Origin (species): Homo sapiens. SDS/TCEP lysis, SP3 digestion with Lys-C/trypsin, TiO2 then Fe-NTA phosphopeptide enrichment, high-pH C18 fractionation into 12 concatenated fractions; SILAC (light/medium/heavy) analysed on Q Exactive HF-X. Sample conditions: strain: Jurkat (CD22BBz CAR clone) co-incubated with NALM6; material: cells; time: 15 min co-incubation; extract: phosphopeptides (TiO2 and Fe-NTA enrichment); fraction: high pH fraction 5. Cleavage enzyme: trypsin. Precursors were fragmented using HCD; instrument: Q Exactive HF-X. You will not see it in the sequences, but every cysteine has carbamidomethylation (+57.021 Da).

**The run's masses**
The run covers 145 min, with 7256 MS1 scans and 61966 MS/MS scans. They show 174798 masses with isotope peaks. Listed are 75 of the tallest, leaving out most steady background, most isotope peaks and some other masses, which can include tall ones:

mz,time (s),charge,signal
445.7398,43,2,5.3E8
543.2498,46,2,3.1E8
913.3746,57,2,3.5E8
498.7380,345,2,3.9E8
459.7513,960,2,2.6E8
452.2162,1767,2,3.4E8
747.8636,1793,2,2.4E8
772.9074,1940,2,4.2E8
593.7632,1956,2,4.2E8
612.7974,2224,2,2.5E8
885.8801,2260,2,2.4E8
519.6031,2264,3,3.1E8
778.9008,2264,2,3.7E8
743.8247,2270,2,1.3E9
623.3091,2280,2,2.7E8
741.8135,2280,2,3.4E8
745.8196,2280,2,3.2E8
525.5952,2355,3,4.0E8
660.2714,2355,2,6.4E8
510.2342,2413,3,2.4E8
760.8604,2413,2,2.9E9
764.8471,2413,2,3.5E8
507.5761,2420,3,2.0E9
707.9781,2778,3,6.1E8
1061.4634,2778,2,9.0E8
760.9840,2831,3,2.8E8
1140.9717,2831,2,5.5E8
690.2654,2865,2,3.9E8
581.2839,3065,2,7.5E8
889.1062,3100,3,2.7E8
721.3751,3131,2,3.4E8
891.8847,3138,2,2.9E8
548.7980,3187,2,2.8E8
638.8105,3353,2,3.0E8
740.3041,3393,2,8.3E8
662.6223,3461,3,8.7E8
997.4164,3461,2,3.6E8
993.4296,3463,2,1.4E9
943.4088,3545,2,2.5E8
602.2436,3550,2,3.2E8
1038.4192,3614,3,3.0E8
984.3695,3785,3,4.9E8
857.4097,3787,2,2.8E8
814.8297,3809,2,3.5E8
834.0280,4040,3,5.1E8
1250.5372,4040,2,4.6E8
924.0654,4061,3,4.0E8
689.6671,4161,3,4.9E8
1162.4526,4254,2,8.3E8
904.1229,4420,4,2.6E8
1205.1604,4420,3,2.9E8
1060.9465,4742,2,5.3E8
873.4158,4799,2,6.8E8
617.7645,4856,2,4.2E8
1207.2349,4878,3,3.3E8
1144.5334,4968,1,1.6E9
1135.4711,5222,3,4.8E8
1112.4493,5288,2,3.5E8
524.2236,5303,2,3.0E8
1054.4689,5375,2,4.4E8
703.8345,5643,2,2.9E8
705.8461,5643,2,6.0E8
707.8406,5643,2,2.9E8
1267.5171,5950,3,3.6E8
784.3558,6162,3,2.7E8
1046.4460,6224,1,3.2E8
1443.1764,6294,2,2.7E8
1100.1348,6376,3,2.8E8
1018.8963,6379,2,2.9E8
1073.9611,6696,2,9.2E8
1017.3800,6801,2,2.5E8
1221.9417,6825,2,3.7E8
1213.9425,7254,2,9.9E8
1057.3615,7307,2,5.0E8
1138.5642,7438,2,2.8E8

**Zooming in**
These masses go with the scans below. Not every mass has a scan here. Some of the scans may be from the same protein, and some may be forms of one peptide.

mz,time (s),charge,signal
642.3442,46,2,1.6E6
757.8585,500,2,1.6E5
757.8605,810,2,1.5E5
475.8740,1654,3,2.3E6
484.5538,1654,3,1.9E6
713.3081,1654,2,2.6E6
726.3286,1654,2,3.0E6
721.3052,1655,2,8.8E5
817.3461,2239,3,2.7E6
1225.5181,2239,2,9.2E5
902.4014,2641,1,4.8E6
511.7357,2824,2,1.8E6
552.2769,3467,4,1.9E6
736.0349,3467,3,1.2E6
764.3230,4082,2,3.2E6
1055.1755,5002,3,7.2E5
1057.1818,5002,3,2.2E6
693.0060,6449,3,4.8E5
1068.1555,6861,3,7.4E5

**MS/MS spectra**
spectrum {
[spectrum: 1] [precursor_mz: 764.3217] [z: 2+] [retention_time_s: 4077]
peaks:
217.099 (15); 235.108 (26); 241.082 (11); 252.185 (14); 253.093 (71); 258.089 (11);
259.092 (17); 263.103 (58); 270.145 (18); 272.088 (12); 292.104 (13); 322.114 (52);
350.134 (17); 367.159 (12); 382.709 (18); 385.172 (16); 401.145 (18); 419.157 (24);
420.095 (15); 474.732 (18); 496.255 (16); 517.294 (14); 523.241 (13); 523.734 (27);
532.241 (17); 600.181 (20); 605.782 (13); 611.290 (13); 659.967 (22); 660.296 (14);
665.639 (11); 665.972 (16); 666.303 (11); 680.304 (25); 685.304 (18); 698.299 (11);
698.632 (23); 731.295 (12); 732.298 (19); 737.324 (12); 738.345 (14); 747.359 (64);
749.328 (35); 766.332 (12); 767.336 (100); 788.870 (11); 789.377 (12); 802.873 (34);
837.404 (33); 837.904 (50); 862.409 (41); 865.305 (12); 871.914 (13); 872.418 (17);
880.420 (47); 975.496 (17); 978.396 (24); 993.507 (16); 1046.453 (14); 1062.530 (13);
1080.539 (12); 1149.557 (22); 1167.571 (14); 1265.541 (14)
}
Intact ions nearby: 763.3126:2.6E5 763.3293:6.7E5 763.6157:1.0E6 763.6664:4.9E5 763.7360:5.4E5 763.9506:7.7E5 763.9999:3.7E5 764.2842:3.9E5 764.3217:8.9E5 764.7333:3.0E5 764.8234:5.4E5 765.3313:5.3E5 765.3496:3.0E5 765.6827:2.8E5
First choice: FDSSLLSS(ph)DDETK(+4)
Estimated confidence: fair, 75%
Runners-up: FDSSLLS(ph)SDDETK(+4) (speculative, 20%)
The fragments leave the site open.
Interpreted peaks (first sequence): 767.336: y7-H3PO4, 263.103: b2, 880.420: y8-H3PO4, 235.108: a2, 680.304: y6-H3PO4, 978.396: y8, 419.157: b4-H2O, 532.241: b5-H2O, 350.134: b3, 993.507: y9-H3PO4, 496.255: y4, 252.185: y2, 1265.541: y11, 1167.571: y11-H3PO4, 1080.539: y10-H3PO4, 865.305: y7

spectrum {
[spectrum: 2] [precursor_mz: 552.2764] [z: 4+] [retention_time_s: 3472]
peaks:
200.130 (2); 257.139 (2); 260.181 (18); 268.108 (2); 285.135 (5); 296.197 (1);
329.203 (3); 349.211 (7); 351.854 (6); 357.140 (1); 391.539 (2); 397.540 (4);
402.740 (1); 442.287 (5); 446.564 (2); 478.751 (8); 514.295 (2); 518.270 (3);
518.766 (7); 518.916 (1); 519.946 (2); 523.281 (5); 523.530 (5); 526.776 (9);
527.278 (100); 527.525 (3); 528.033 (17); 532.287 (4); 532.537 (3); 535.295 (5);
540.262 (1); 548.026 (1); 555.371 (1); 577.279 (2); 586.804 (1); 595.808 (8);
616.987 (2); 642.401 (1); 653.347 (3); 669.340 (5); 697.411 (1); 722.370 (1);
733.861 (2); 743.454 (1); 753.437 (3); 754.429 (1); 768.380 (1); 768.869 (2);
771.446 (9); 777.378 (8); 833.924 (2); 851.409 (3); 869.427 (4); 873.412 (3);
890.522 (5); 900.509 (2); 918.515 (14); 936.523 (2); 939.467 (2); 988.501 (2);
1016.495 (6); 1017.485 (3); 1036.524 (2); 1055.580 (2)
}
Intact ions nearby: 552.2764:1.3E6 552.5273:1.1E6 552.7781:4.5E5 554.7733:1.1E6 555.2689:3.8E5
First choice: R(+6)PS(ph)LLSEFHPGSDR(+6)PQER(+6)
Estimated confidence: firm, 99%
Interpreted peaks: 527.278: y9 2+, 260.181: b2, 918.515: b8-H3PO4, 771.446: b7-H3PO4, 595.808: y10 2+, 777.378: y13 2+, 478.751: y8 2+, 349.211: y5 2+, 518.766: y9-NH3 2+, 351.854: y9 3+, 1016.495: b8, 535.295: y4, 669.340: y11 2+, 442.287: b4-H3PO4, 285.135: FH internal, 397.540: y10 3+, 869.427: b7, 518.270: y4-NH3, 851.409: b7-H2O, 653.347: b5, 329.203: b3-H3PO4, 733.861: y12 2+, 446.564: y11 3+, 939.467: y8-NH3, 257.139: FH-CO internal, 833.924: y14 2+, 988.501: a8, 1055.580: b9-H3PO4, 577.279: b9 2+, 768.869: y13-NH3 2+, 1036.524: y9-NH3, 555.371: b5-H3PO4, 768.380: y13-H2O 2+, 548.026: precursor-NH3 4+, 357.140: PGSD internal, 722.370: b6-H2O, 697.411: y5, 642.401: b6-H3PO4, 540.262: b4, 586.804: y10-H2O 2+

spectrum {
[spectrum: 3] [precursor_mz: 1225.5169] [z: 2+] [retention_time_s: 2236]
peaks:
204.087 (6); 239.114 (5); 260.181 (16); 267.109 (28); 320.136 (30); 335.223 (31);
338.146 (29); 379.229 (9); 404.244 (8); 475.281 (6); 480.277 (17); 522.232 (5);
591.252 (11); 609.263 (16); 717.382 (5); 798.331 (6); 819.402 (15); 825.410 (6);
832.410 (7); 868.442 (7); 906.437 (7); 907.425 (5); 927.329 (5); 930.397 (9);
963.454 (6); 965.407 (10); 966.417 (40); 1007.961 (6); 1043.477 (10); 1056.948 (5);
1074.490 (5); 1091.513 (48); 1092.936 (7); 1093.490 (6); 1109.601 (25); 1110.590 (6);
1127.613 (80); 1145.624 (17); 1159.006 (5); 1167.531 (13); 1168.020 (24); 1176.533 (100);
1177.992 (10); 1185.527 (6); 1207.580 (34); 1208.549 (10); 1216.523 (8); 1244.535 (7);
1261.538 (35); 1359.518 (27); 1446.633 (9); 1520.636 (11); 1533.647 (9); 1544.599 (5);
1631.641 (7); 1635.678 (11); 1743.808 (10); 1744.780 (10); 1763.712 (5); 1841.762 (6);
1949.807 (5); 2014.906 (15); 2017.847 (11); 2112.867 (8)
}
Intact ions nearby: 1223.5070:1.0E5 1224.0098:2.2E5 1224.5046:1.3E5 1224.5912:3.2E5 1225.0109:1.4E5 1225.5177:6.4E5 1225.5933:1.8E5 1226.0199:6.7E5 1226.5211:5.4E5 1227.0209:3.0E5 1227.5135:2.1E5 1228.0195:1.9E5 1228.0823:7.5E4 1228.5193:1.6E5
First choice: HEAPSSPISGQPCGDDQNAS(ph)PSK(+4)
Estimated confidence: firm, 99%
Interpreted peaks: 1176.533: precursor-H3PO4 2+, 1091.513: b11, 1261.538: y12-H3PO4, 335.223: y3, 320.136: b3-H2O, 338.146: b3, 267.109: b2, 1359.518: y12, 609.263: b6, 819.402: b8, 2014.906: y20-H3PO4, 2017.847: b20-H3PO4, 1520.636: b15, 1635.678: b16, 591.252: b6-H2O, 1743.808: y17-H3PO4, 1043.477: y21-H3PO4 2+, 1533.647: y15-H3PO4, 1446.633: y14-H3PO4, 930.397: y8, 1216.523: precursor-H2O 2+, 2112.867: y20, 404.244: y4-H3PO4, 1631.641: y15, 832.410: y8-H3PO4, 906.437: b9, 1841.762: y17, 798.331: y7-NH3, 963.454: b10, 1007.961: y20-H3PO4 2+, 475.281: y5-H3PO4, 239.114: a2, 717.382: y7-H3PO4, 1074.490: b11-NH3, 1763.712: b17, 522.232: b5, 1544.599: y14, 1056.948: y20 2+

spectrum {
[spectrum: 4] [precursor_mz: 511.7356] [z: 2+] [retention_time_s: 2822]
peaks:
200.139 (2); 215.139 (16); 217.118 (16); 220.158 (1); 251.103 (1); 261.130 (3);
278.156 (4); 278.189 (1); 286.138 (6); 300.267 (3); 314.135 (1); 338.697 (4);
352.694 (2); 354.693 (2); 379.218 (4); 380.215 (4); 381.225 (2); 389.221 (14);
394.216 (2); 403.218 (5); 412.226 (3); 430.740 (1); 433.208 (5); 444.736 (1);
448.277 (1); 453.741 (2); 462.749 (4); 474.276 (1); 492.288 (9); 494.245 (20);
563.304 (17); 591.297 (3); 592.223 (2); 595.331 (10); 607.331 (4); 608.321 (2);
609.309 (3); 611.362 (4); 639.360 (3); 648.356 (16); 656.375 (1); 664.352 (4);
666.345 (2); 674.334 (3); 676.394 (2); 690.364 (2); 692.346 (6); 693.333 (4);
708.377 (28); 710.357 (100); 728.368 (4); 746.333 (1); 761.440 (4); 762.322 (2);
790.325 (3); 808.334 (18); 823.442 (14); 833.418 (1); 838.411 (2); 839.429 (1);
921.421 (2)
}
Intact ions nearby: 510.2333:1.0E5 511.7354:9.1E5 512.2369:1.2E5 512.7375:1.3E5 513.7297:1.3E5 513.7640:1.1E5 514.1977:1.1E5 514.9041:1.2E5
First choice: TIDR(+6)FS(ph)PT
Estimated confidence: firm, 99%
Interpreted peaks: 710.357: y6-H3PO4, 708.377: b6-H3PO4, 808.334: y6, 215.139: b2, 217.118: y2, 823.442: y7-H3PO4, 595.331: y5-H3PO4, 492.288: b4, 286.138: y3-H3PO4, 433.208: y4-H3PO4, 403.218: b7-H3PO4 2+, 462.749: precursor-H3PO4 2+, 611.362: a5, 278.156: DR(+6) internal, 412.226: y7-H3PO4 2+, 790.325: y6-H2O, 639.360: b5, 354.693: b6-H3PO4 2+, 592.223: DR(+6)FS(ph) internal, 921.421: y7, 474.276: b4-H2O

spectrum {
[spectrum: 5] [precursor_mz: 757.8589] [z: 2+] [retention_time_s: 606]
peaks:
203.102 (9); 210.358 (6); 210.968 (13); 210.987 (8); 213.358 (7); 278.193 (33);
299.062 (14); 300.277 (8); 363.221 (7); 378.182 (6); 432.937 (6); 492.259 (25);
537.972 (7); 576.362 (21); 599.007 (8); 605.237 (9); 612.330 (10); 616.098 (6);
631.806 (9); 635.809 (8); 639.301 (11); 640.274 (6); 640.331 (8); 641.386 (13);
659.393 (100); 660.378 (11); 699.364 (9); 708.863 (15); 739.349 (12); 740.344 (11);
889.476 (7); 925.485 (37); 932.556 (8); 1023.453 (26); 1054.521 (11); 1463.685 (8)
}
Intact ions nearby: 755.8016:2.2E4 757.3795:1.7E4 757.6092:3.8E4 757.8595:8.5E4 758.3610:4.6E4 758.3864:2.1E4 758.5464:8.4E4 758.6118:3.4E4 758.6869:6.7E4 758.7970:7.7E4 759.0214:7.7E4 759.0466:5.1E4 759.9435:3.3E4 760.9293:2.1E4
First choice: TEK(+4)EPDATPPS(ph)PR(+6)
Estimated confidence: fair, 70%
Runners-up: another sequence or form (speculative, 30%)
Interpreted peaks: 925.485: y9-H3PO4, 278.193: y2, 1023.453: y9, 492.259: b4, 708.863: precursor-H3PO4 2+, 740.344: y6, 639.301: y5, 1054.521: y10-H3PO4, 203.102: a2, 363.221: b3

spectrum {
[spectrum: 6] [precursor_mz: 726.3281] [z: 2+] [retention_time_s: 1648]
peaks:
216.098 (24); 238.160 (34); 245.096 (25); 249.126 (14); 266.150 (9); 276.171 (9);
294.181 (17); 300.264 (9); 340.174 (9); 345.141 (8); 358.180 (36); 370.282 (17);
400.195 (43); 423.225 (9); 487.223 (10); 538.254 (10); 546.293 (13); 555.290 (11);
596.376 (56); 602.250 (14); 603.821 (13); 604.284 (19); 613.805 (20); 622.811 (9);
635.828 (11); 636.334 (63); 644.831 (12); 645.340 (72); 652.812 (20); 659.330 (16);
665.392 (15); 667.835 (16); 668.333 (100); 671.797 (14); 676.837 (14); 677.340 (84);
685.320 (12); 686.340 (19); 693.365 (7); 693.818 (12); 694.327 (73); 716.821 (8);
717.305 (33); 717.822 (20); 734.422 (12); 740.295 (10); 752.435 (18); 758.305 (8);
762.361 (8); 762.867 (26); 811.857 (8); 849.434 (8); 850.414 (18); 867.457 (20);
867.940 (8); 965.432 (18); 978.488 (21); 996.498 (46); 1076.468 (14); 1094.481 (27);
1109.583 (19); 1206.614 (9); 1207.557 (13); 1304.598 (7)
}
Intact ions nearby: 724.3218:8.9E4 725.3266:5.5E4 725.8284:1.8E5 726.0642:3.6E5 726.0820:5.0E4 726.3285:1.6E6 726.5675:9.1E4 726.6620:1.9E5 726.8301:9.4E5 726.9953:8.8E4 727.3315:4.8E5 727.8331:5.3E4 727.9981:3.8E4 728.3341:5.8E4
First choice: M(ox)PIEDSS(ph)PEK(+4)GR(+6)
Estimated confidence: good, 95%
Interpreted peaks: 677.340: precursor-H3PO4 2+, 694.327: precursor-CH4SO 2+, 596.376: y5, 996.498: y9-H3PO4, 358.180: b3, 238.160: y2, 1094.481: y9, 245.096: b2, 867.457: y8-H3PO4, 652.812: y11 2+, 717.822: precursor-NH3 2+, 604.284: y10 2+, 1109.583: y10-H3PO4, 752.435: y7-H3PO4, 965.432: y8, 850.414: y7, 294.181: b3-CH4SO, 370.282: y3, 665.392: y6-H3PO4, 1076.468: y9-H2O, 602.250: b5, 603.821: y11-H3PO4 2+, 1207.557: y10, 555.290: y10-H3PO4 2+, 487.223: b4, 538.254: b5-CH4SO, 340.174: b3-H2O, 423.225: b4-CH4SO, 758.305: b7-H3PO4

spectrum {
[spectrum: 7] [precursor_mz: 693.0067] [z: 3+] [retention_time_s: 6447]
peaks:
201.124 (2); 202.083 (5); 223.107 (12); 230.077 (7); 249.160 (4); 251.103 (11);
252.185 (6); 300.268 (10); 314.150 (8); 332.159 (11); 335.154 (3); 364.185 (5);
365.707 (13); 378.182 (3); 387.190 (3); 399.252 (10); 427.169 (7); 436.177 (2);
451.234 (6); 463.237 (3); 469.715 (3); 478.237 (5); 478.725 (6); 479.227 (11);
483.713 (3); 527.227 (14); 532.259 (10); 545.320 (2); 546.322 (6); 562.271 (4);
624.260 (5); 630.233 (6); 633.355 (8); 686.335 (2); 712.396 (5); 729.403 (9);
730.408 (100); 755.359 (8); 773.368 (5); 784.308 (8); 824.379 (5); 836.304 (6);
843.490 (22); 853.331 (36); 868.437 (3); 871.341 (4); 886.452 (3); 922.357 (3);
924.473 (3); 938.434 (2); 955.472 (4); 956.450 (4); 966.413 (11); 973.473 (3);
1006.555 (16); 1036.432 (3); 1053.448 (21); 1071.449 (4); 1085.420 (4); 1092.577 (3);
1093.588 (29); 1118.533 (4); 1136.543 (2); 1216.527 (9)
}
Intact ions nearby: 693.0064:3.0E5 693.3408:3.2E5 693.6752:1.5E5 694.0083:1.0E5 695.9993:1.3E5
First choice: NDAR(+6)S(ph)PGSISYLPSFFTK(+4)
Estimated confidence: firm, 99%
Interpreted peaks: 730.408: y6, 853.331: b8-H2O, 1093.588: y9, 843.490: y7, 1053.448: b10-H2O, 1006.555: y8, 527.227: b10-H2O 2+, 365.707: y6 2+, 223.107: SY-CO internal, 966.413: b9-H2O, 332.159: PSF internal, 479.227: PSFF internal, 251.103: SY internal, 399.252: y3, 532.259: b5-H3PO4, 314.150: PSF-H2O internal, 784.308: b7, 633.355: y5, 230.077: b2, 427.169: b8-H2O 2+, 630.233: b5, 546.322: y4, 252.185: y2, 773.368: b8-H3PO4, 712.396: y6-H2O, 364.185: ISY internal, 202.083: a2, 871.341: b8, 1071.449: b10, 483.713: b9-H2O 2+, 463.237: b4, 924.473: y16 2+, 973.473: b10-H3PO4, 886.452: b9-H3PO4, 387.190: b8-H3PO4 2+, 1136.543: b11-H3PO4, 686.335: b7-H3PO4, 436.177: b8 2+, 201.124: SI internal

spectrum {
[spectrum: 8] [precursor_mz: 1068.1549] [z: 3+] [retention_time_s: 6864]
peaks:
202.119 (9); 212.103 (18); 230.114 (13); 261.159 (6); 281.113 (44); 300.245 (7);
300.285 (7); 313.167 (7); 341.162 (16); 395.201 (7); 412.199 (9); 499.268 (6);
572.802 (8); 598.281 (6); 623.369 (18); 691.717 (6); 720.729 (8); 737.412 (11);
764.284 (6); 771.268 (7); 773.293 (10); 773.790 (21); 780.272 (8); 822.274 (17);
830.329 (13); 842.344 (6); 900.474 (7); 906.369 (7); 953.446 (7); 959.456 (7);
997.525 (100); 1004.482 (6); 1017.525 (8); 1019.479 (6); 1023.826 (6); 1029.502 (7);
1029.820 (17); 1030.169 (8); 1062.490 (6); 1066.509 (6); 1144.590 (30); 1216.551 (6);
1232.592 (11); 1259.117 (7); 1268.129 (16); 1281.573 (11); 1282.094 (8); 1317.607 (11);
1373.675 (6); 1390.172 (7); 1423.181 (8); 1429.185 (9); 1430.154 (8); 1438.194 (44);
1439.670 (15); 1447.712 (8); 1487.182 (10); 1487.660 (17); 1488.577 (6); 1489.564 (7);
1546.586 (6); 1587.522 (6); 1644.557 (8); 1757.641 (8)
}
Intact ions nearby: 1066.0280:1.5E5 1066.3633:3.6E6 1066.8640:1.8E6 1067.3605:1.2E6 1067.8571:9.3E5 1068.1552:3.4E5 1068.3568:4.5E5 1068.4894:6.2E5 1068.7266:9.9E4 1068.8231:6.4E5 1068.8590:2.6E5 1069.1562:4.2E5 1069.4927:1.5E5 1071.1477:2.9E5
First choice: QTPGWAWEDR(+6)PSSTGS(ph)TQFPYNPLTMR(+6)
Estimated confidence: tentative, 40%
Runners-up: QTPGWAWEDR(+6)PSSTGST(ph)QFPYNPLTMR(+6) (speculative, 15%); QTPGWAWEDR(+6)PSST(ph)GSTQFPYNPLTMR(+6) (speculative, 15%); QTPGWAWEDR(+6)PSS(ph)TGSTQFPYNPLTMR(+6) (speculative, 10%); another sequence or form (speculative, 20%)
The fragments leave the site open.
Interpreted peaks (first sequence): 997.525: y8, 1438.194: y25-H3PO4 2+, 1144.590: y9, 212.103: b2-H2O, 623.369: y5, 1487.660: b13-NH3, 341.162: PGW internal, 230.114: b2, 737.412: y6, 1232.592: y21-H3PO4 2+, 1281.573: y21 2+, 1487.182: y25 2+, 412.199: PGWA internal, 202.119: a2, 572.802: y9 2+, 1017.525: y18-H3PO4 2+, 1430.154: y24-NH3 2+, 900.474: y7, 598.281: PGWAW internal, 499.268: y8 2+, 1066.509: y18 2+, 1062.490: precursor-NH3 3+, 1216.551: b10-NH3

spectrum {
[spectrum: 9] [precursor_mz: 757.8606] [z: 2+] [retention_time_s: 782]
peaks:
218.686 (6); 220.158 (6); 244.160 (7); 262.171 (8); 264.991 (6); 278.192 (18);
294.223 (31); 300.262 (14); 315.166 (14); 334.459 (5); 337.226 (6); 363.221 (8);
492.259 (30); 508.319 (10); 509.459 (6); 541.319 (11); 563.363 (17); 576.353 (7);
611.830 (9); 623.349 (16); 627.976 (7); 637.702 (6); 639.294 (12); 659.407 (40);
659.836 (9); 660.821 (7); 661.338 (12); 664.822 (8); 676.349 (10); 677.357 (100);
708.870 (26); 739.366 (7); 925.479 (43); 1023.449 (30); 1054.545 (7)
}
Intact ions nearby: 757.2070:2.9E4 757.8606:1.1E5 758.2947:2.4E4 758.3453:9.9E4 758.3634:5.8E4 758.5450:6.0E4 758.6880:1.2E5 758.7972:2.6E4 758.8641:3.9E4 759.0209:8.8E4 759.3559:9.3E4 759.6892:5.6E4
First choice: TEK(+4)EPDATPPS(ph)PR(+6)
Estimated confidence: tentative, 60%
Runners-up: another sequence or form (tentative, 40%)
Interpreted peaks: 925.479: y9-H3PO4, 492.259: b4, 1023.449: y9, 708.870: precursor-H3PO4 2+, 278.192: y2, 639.294: y5, 541.319: y5-H3PO4, 363.221: b3

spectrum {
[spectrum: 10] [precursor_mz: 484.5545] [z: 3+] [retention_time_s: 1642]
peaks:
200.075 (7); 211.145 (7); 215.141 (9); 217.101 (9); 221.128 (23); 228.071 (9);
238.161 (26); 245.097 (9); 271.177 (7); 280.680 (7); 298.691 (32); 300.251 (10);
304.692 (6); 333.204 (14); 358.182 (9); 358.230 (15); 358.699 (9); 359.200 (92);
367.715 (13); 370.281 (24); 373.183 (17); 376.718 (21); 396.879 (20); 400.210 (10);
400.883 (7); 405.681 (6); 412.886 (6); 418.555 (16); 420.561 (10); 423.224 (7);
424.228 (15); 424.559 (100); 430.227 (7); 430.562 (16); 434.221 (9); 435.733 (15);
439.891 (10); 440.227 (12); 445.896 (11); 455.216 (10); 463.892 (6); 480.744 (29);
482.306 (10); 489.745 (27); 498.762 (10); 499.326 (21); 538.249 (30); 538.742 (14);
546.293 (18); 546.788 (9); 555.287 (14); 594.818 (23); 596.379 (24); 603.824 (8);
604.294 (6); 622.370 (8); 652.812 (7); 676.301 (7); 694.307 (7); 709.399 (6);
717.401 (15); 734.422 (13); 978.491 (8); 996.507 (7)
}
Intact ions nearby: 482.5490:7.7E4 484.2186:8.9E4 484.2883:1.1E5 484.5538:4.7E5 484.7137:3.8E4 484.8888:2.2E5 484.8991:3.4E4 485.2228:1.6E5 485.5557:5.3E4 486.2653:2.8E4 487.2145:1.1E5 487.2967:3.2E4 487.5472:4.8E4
The same neutral mass as scan 6, in a different charge state and at about the same time. Shared peaks include scan 6's b2, b3, y2, y3, y5, y10 2+ and y11 2+.
First choice: M(ox)PIEDSS(ph)PEK(+4)GR(+6)
Estimated confidence: good, 95%
Runners-up: M(ox)PIEDS(ph)SPEK(+4)GR(+6) (speculative, 5%)
The fragments leave the site open.
Interpreted peaks (first sequence): 298.691: y5 2+, 238.161: y2, 370.281: y3, 596.379: y5, 499.326: y4, 376.718: y7-H3PO4 2+, 373.183: y6-H2O 2+, 333.204: y6-H3PO4 2+, 538.742: y9-H2O 2+, 455.216: PIED internal, 482.306: y4-NH3, 498.762: y9-H3PO4 2+, 217.101: a2, 358.182: b3, 245.097: b2, 603.824: y11-H3PO4 2+, 996.507: y9-H3PO4, 652.812: y11 2+, 423.224: b4-CH4SO, 604.294: y10 2+

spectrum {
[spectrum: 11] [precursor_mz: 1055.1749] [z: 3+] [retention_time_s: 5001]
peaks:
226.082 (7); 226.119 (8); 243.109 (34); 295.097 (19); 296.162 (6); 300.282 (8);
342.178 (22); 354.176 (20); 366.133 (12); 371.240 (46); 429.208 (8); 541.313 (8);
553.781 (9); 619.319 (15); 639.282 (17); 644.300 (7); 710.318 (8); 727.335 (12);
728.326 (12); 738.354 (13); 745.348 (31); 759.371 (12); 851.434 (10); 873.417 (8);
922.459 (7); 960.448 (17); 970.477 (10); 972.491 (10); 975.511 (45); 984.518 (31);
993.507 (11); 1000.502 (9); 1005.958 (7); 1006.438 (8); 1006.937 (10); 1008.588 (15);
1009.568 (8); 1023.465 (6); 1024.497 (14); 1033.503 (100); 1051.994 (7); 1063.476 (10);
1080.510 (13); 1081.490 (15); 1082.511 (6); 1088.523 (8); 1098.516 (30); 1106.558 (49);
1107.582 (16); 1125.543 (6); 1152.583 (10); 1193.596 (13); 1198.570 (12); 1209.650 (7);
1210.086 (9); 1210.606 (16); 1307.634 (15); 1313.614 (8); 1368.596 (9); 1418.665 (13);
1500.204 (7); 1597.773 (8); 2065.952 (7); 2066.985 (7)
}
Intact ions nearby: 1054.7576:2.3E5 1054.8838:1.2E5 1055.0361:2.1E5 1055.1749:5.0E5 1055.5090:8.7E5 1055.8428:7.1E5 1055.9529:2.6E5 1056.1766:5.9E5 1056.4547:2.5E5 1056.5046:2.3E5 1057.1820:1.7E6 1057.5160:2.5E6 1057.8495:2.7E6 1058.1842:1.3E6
First choice: NQVSSQTPQQPPTSTFQNSPSALVST(ph)PVR
Estimated confidence: tentative, 55%
Runners-up: NQVSSQTPQQPPTSTFQNSPSALVS(ph)TPVR (tentative, 40%)
The fragments leave the site open.
Interpreted peaks (first sequence): 1033.503: y19 2+, 1106.558: y10, 371.240: y3, 243.109: b2, 745.348: b7, 984.518: y19-H3PO4 2+, 1098.516: b10, 342.178: b3, 354.176: PQQ internal, 639.282: y5, 1008.588: y10-H3PO4, 1307.634: y12, 1081.490: b10-NH3, 1024.497: y19-H2O 2+, 738.354: y6, 1418.665: y13-NH3, 1193.596: y11, 1080.510: b10-H2O, 728.326: b7-NH3, 727.335: b7-H2O, 851.434: y7, 553.781: y10 2+, 1210.086: y22 2+, 226.119: PQ internal, 541.313: y5-H3PO4, 429.208: b4, 1088.523: y20-H2O 2+, 226.082: b2-NH3, 1209.650: y12-H3PO4, 644.300: b6, 296.162: PPT internal

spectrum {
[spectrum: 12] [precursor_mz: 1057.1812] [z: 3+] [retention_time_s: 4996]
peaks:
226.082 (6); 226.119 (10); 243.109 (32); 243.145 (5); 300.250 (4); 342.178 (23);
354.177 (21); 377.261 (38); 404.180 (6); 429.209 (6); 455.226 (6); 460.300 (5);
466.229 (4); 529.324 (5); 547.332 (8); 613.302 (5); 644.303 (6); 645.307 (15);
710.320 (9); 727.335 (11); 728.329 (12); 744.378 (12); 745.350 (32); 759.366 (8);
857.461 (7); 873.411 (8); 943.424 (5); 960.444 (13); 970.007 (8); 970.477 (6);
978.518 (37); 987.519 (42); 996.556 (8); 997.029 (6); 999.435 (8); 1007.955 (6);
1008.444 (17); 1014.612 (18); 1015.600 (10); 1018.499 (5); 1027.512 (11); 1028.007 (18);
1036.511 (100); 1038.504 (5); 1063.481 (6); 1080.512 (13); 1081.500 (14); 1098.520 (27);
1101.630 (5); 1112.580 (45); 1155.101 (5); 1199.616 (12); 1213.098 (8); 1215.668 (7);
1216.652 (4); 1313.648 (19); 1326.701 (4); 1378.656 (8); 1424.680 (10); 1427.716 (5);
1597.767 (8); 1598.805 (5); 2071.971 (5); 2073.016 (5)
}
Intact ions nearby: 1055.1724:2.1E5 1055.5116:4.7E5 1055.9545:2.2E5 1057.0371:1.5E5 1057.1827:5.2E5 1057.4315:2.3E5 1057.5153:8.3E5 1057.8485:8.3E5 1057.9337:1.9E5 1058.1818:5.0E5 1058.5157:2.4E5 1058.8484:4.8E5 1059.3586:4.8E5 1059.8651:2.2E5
First choice: NQVSSQTPQQPPTSTFQNSPSALVST(ph)PVR(+6)
Estimated confidence: good, 85%
Runners-up: NQVSSQTPQQPPTSTFQNSPSALVS(ph)TPVR(+6) (speculative, 15%)
The fragments leave the site open.
Interpreted peaks (first sequence): 1036.511: y19 2+, 1112.580: y10, 987.519: y19-H3PO4 2+, 377.261: y3, 243.109: b2, 745.350: b7, 1098.520: b10, 342.178: b3, 354.177: PQQ internal, 1313.648: y12, 1014.612: y10-H3PO4, 1028.007: y19-NH3 2+, 645.307: y5, 1081.500: b10-NH3, 1080.512: b10-H2O, 728.329: b7-NH3, 1199.616: y11, 744.378: y6, 1027.512: y19-H2O 2+, 727.335: b7-H2O, 226.119: PQ internal, 1424.680: y13-NH3, 1213.098: y22 2+, 547.332: y5-H3PO4, 857.461: y7, 644.303: b6, 429.209: b4, 404.180: SSQT internal, 455.226: QTPQ internal, 226.082: b2-NH3, 460.300: y4-H3PO4, 1101.630: y11-H3PO4

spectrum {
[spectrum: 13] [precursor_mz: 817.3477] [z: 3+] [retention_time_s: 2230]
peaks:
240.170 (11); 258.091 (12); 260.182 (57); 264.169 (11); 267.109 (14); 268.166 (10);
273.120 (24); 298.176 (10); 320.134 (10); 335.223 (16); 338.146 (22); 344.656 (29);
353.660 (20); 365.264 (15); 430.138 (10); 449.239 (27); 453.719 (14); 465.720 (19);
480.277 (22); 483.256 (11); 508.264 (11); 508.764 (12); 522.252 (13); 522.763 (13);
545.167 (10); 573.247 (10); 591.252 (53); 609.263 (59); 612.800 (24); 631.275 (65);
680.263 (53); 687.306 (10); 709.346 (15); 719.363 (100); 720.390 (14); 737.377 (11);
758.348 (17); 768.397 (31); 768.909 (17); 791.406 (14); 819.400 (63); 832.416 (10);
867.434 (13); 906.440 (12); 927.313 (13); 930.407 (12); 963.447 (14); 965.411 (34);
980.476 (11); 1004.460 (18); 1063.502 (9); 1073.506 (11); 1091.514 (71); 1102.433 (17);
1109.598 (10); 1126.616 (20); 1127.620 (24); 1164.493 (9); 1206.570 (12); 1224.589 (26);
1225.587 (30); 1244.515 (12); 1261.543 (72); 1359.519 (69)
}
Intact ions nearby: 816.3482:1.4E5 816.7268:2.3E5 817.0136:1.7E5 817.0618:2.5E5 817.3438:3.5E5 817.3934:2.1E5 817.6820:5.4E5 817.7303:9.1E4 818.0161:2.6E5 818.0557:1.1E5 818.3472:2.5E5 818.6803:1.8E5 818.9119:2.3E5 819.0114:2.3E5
The same neutral mass as scan 3, in a different charge state and at about the same time. Shared peaks include that scan's b3, b6, b8, b9, b10, b11, y3 and y12.
First choice: HEAPSSPISGQPCGDDQNAS(ph)PSK(+4)
Estimated confidence: firm, 98%
Interpreted peaks: 1261.543: y12-H3PO4, 1091.514: b11, 1359.519: y12, 631.275: y12-H3PO4 2+, 819.400: b8, 609.263: b6, 591.252: b6-H2O, 680.263: y12 2+, 344.656: b7-H2O 2+, 273.120: SGQ internal, 338.146: b3, 353.660: b7 2+, 1004.460: y10-H3PO4, 1102.433: y10, 335.223: y3, 963.447: b10, 453.719: b9 2+, 791.406: a8, 267.109: b2, 258.091: PC internal, 906.440: b9, 1073.506: b11-H2O, 483.256: PISGQ internal, 298.176: SPI internal, 430.138: PCGD internal, 687.306: y6, 320.134: b3-H2O, 832.416: y8-H3PO4, 545.167: PCGDD internal, 1164.493: y11-H3PO4

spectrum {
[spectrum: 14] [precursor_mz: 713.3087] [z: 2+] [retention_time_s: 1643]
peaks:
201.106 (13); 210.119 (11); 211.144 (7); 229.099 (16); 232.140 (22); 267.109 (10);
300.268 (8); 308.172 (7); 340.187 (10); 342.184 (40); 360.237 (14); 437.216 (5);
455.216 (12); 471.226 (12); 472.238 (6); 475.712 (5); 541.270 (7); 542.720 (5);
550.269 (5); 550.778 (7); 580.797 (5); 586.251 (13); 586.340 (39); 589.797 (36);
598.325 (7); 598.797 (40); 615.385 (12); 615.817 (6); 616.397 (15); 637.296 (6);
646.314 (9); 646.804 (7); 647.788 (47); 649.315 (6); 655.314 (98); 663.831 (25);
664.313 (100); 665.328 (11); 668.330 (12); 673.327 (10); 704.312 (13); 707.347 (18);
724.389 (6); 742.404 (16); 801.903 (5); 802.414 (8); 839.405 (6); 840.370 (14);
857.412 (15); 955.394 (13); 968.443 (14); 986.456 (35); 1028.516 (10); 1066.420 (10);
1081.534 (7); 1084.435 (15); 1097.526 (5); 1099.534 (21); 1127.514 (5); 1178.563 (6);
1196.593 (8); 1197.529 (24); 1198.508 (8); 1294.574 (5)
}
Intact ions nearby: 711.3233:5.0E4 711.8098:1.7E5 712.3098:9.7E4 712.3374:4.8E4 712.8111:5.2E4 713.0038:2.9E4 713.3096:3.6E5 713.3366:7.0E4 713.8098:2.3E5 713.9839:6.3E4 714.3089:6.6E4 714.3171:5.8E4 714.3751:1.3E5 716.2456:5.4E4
First choice: MPIEDSS(ph)PEKGR
Estimated confidence: good, 90%
Runners-up: MPIEDS(ph)SPEKGR (speculative, 5%)
The fragments leave the site open.
Interpreted peaks (first sequence): 664.313: precursor-H3PO4 2+, 647.788: y11 2+, 598.797: y11-H3PO4 2+, 342.184: b3, 586.340: y5, 986.456: y9-H3PO4, 1197.529: y10, 232.140: y2, 1099.534: y10-H3PO4, 229.099: b2, 857.412: y8-H3PO4, 1084.435: y9, 840.370: y7, 360.237: y3, 201.106: a2, 955.394: y8, 704.312: precursor-H2O 2+, 586.251: b5, 471.226: b4, 455.216: PIED internal, 340.187: PIE internal, 1066.420: y9-H2O, 1196.593: y11-H3PO4, 211.144: PI internal, 550.269: y10-H3PO4 2+, 1294.574: y11, 542.720: y9 2+

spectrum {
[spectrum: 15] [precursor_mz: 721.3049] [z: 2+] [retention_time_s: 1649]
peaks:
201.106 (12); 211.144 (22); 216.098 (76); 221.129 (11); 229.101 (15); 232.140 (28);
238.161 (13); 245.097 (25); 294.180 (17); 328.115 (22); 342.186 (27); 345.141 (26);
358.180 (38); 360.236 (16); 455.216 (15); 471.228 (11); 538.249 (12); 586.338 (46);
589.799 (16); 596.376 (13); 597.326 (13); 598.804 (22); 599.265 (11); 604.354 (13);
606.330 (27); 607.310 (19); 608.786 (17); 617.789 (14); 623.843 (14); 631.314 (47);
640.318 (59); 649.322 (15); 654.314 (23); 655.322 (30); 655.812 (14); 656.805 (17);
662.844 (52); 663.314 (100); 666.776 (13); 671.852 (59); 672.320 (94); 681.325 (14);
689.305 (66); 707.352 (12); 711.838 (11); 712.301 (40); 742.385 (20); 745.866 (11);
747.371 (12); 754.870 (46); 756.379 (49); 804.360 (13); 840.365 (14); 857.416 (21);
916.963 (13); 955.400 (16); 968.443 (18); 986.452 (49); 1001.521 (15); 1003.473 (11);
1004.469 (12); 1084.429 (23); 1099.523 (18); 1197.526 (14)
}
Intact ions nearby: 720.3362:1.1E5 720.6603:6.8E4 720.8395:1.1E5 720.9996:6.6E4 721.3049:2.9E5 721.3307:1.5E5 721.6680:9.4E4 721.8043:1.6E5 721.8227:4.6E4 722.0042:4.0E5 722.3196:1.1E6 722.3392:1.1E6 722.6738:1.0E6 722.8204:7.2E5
Compared with scan 14, the neutral mass is about 15.99 Da heavier. The peaks in common include that scan's y2, y3, y5, y7, y8, y9 and y10. Moved by the same mass: that scan's b2 to 245.097, b3 to 358.180.
First choice: M(ox)PIEDSS(ph)PEKGR
Estimated confidence: fair, 80%
Runners-up: M(ox)PIEDS(ph)SPEKGR (speculative, 15%)
The fragments leave the site open.
Interpreted peaks (first sequence): 672.320: precursor-H3PO4 2+, 689.305: precursor-CH4SO 2+, 986.452: y9-H3PO4, 586.338: y5, 712.301: precursor-H2O 2+, 358.180: b3, 232.140: y2, 245.097: b2, 1084.429: y9, 598.804: y11-H3PO4 2+, 857.416: y8-H3PO4, 742.385: y7-H3PO4, 1099.523: y10-H3PO4, 294.180: b3-CH4SO, 955.400: y8, 360.236: y3, 455.216: PIED internal, 1197.526: y10, 840.365: y7, 599.265: y10 2+

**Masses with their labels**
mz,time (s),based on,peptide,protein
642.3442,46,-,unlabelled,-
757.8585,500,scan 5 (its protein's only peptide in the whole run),TEK(+4)EPDATPPS(ph)PR(+6) (uncertain),"ERCC5, if the peptide is right (rests on one peptide)"
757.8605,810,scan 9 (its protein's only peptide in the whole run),TEK(+4)EPDATPPS(ph)PR(+6) (uncertain),"ERCC5, if the peptide is right (rests on one peptide)"
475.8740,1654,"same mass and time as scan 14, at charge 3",MPIEDSS(ph)PEKGR (site uncertain),NCOR1
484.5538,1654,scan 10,M(ox)PIEDSS(ph)PEK(+4)GR(+6) (site uncertain),NCOR1
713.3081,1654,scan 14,MPIEDSS(ph)PEKGR (site uncertain),NCOR1
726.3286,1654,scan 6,M(ox)PIEDSS(ph)PEK(+4)GR(+6),NCOR1
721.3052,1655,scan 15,M(ox)PIEDSS(ph)PEKGR (site uncertain),NCOR1
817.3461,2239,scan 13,HEAPSSPISGQPCGDDQNAS(ph)PSK(+4),NCOR1
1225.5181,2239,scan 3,HEAPSSPISGQPCGDDQNAS(ph)PSK(+4),NCOR1
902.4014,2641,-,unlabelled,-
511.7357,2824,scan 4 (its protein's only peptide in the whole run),TIDR(+6)FS(ph)PT,HIC1 (rests on one peptide)
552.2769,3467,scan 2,R(+6)PS(ph)LLSEFHPGSDR(+6)PQER(+6),NCOR1
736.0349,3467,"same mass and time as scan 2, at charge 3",R(+6)PS(ph)LLSEFHPGSDR(+6)PQER(+6),NCOR1
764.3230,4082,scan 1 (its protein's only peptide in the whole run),FDSSLLSS(ph)DDETK(+4) (site uncertain),ERCC5 (rests on one peptide)
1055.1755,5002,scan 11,NQVSSQTPQQPPTSTFQNSPSALVST(ph)PVR (site uncertain),NCOR1
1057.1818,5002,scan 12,NQVSSQTPQQPPTSTFQNSPSALVST(ph)PVR(+6) (site uncertain),NCOR1
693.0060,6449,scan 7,NDAR(+6)S(ph)PGSISYLPSFFTK(+4),NCOR1
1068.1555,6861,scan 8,QTPGWAWEDR(+6)PSSTGS(ph)TQFPYNPLTMR(+6) (only a guess),"NCOR1, if the peptide is right"

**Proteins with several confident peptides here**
- Scans 2, 3, 6, 7, 10, 11, 12, 13, 14 and 15: 5 peptides of Nuclear receptor corepressor 1 (NCOR1, O75376). These scans cover residues 68-85, 153-175, 1190-1201, 2066-2094 and 2180-2197 of its 2440 residues. Scan 8 may belong here too.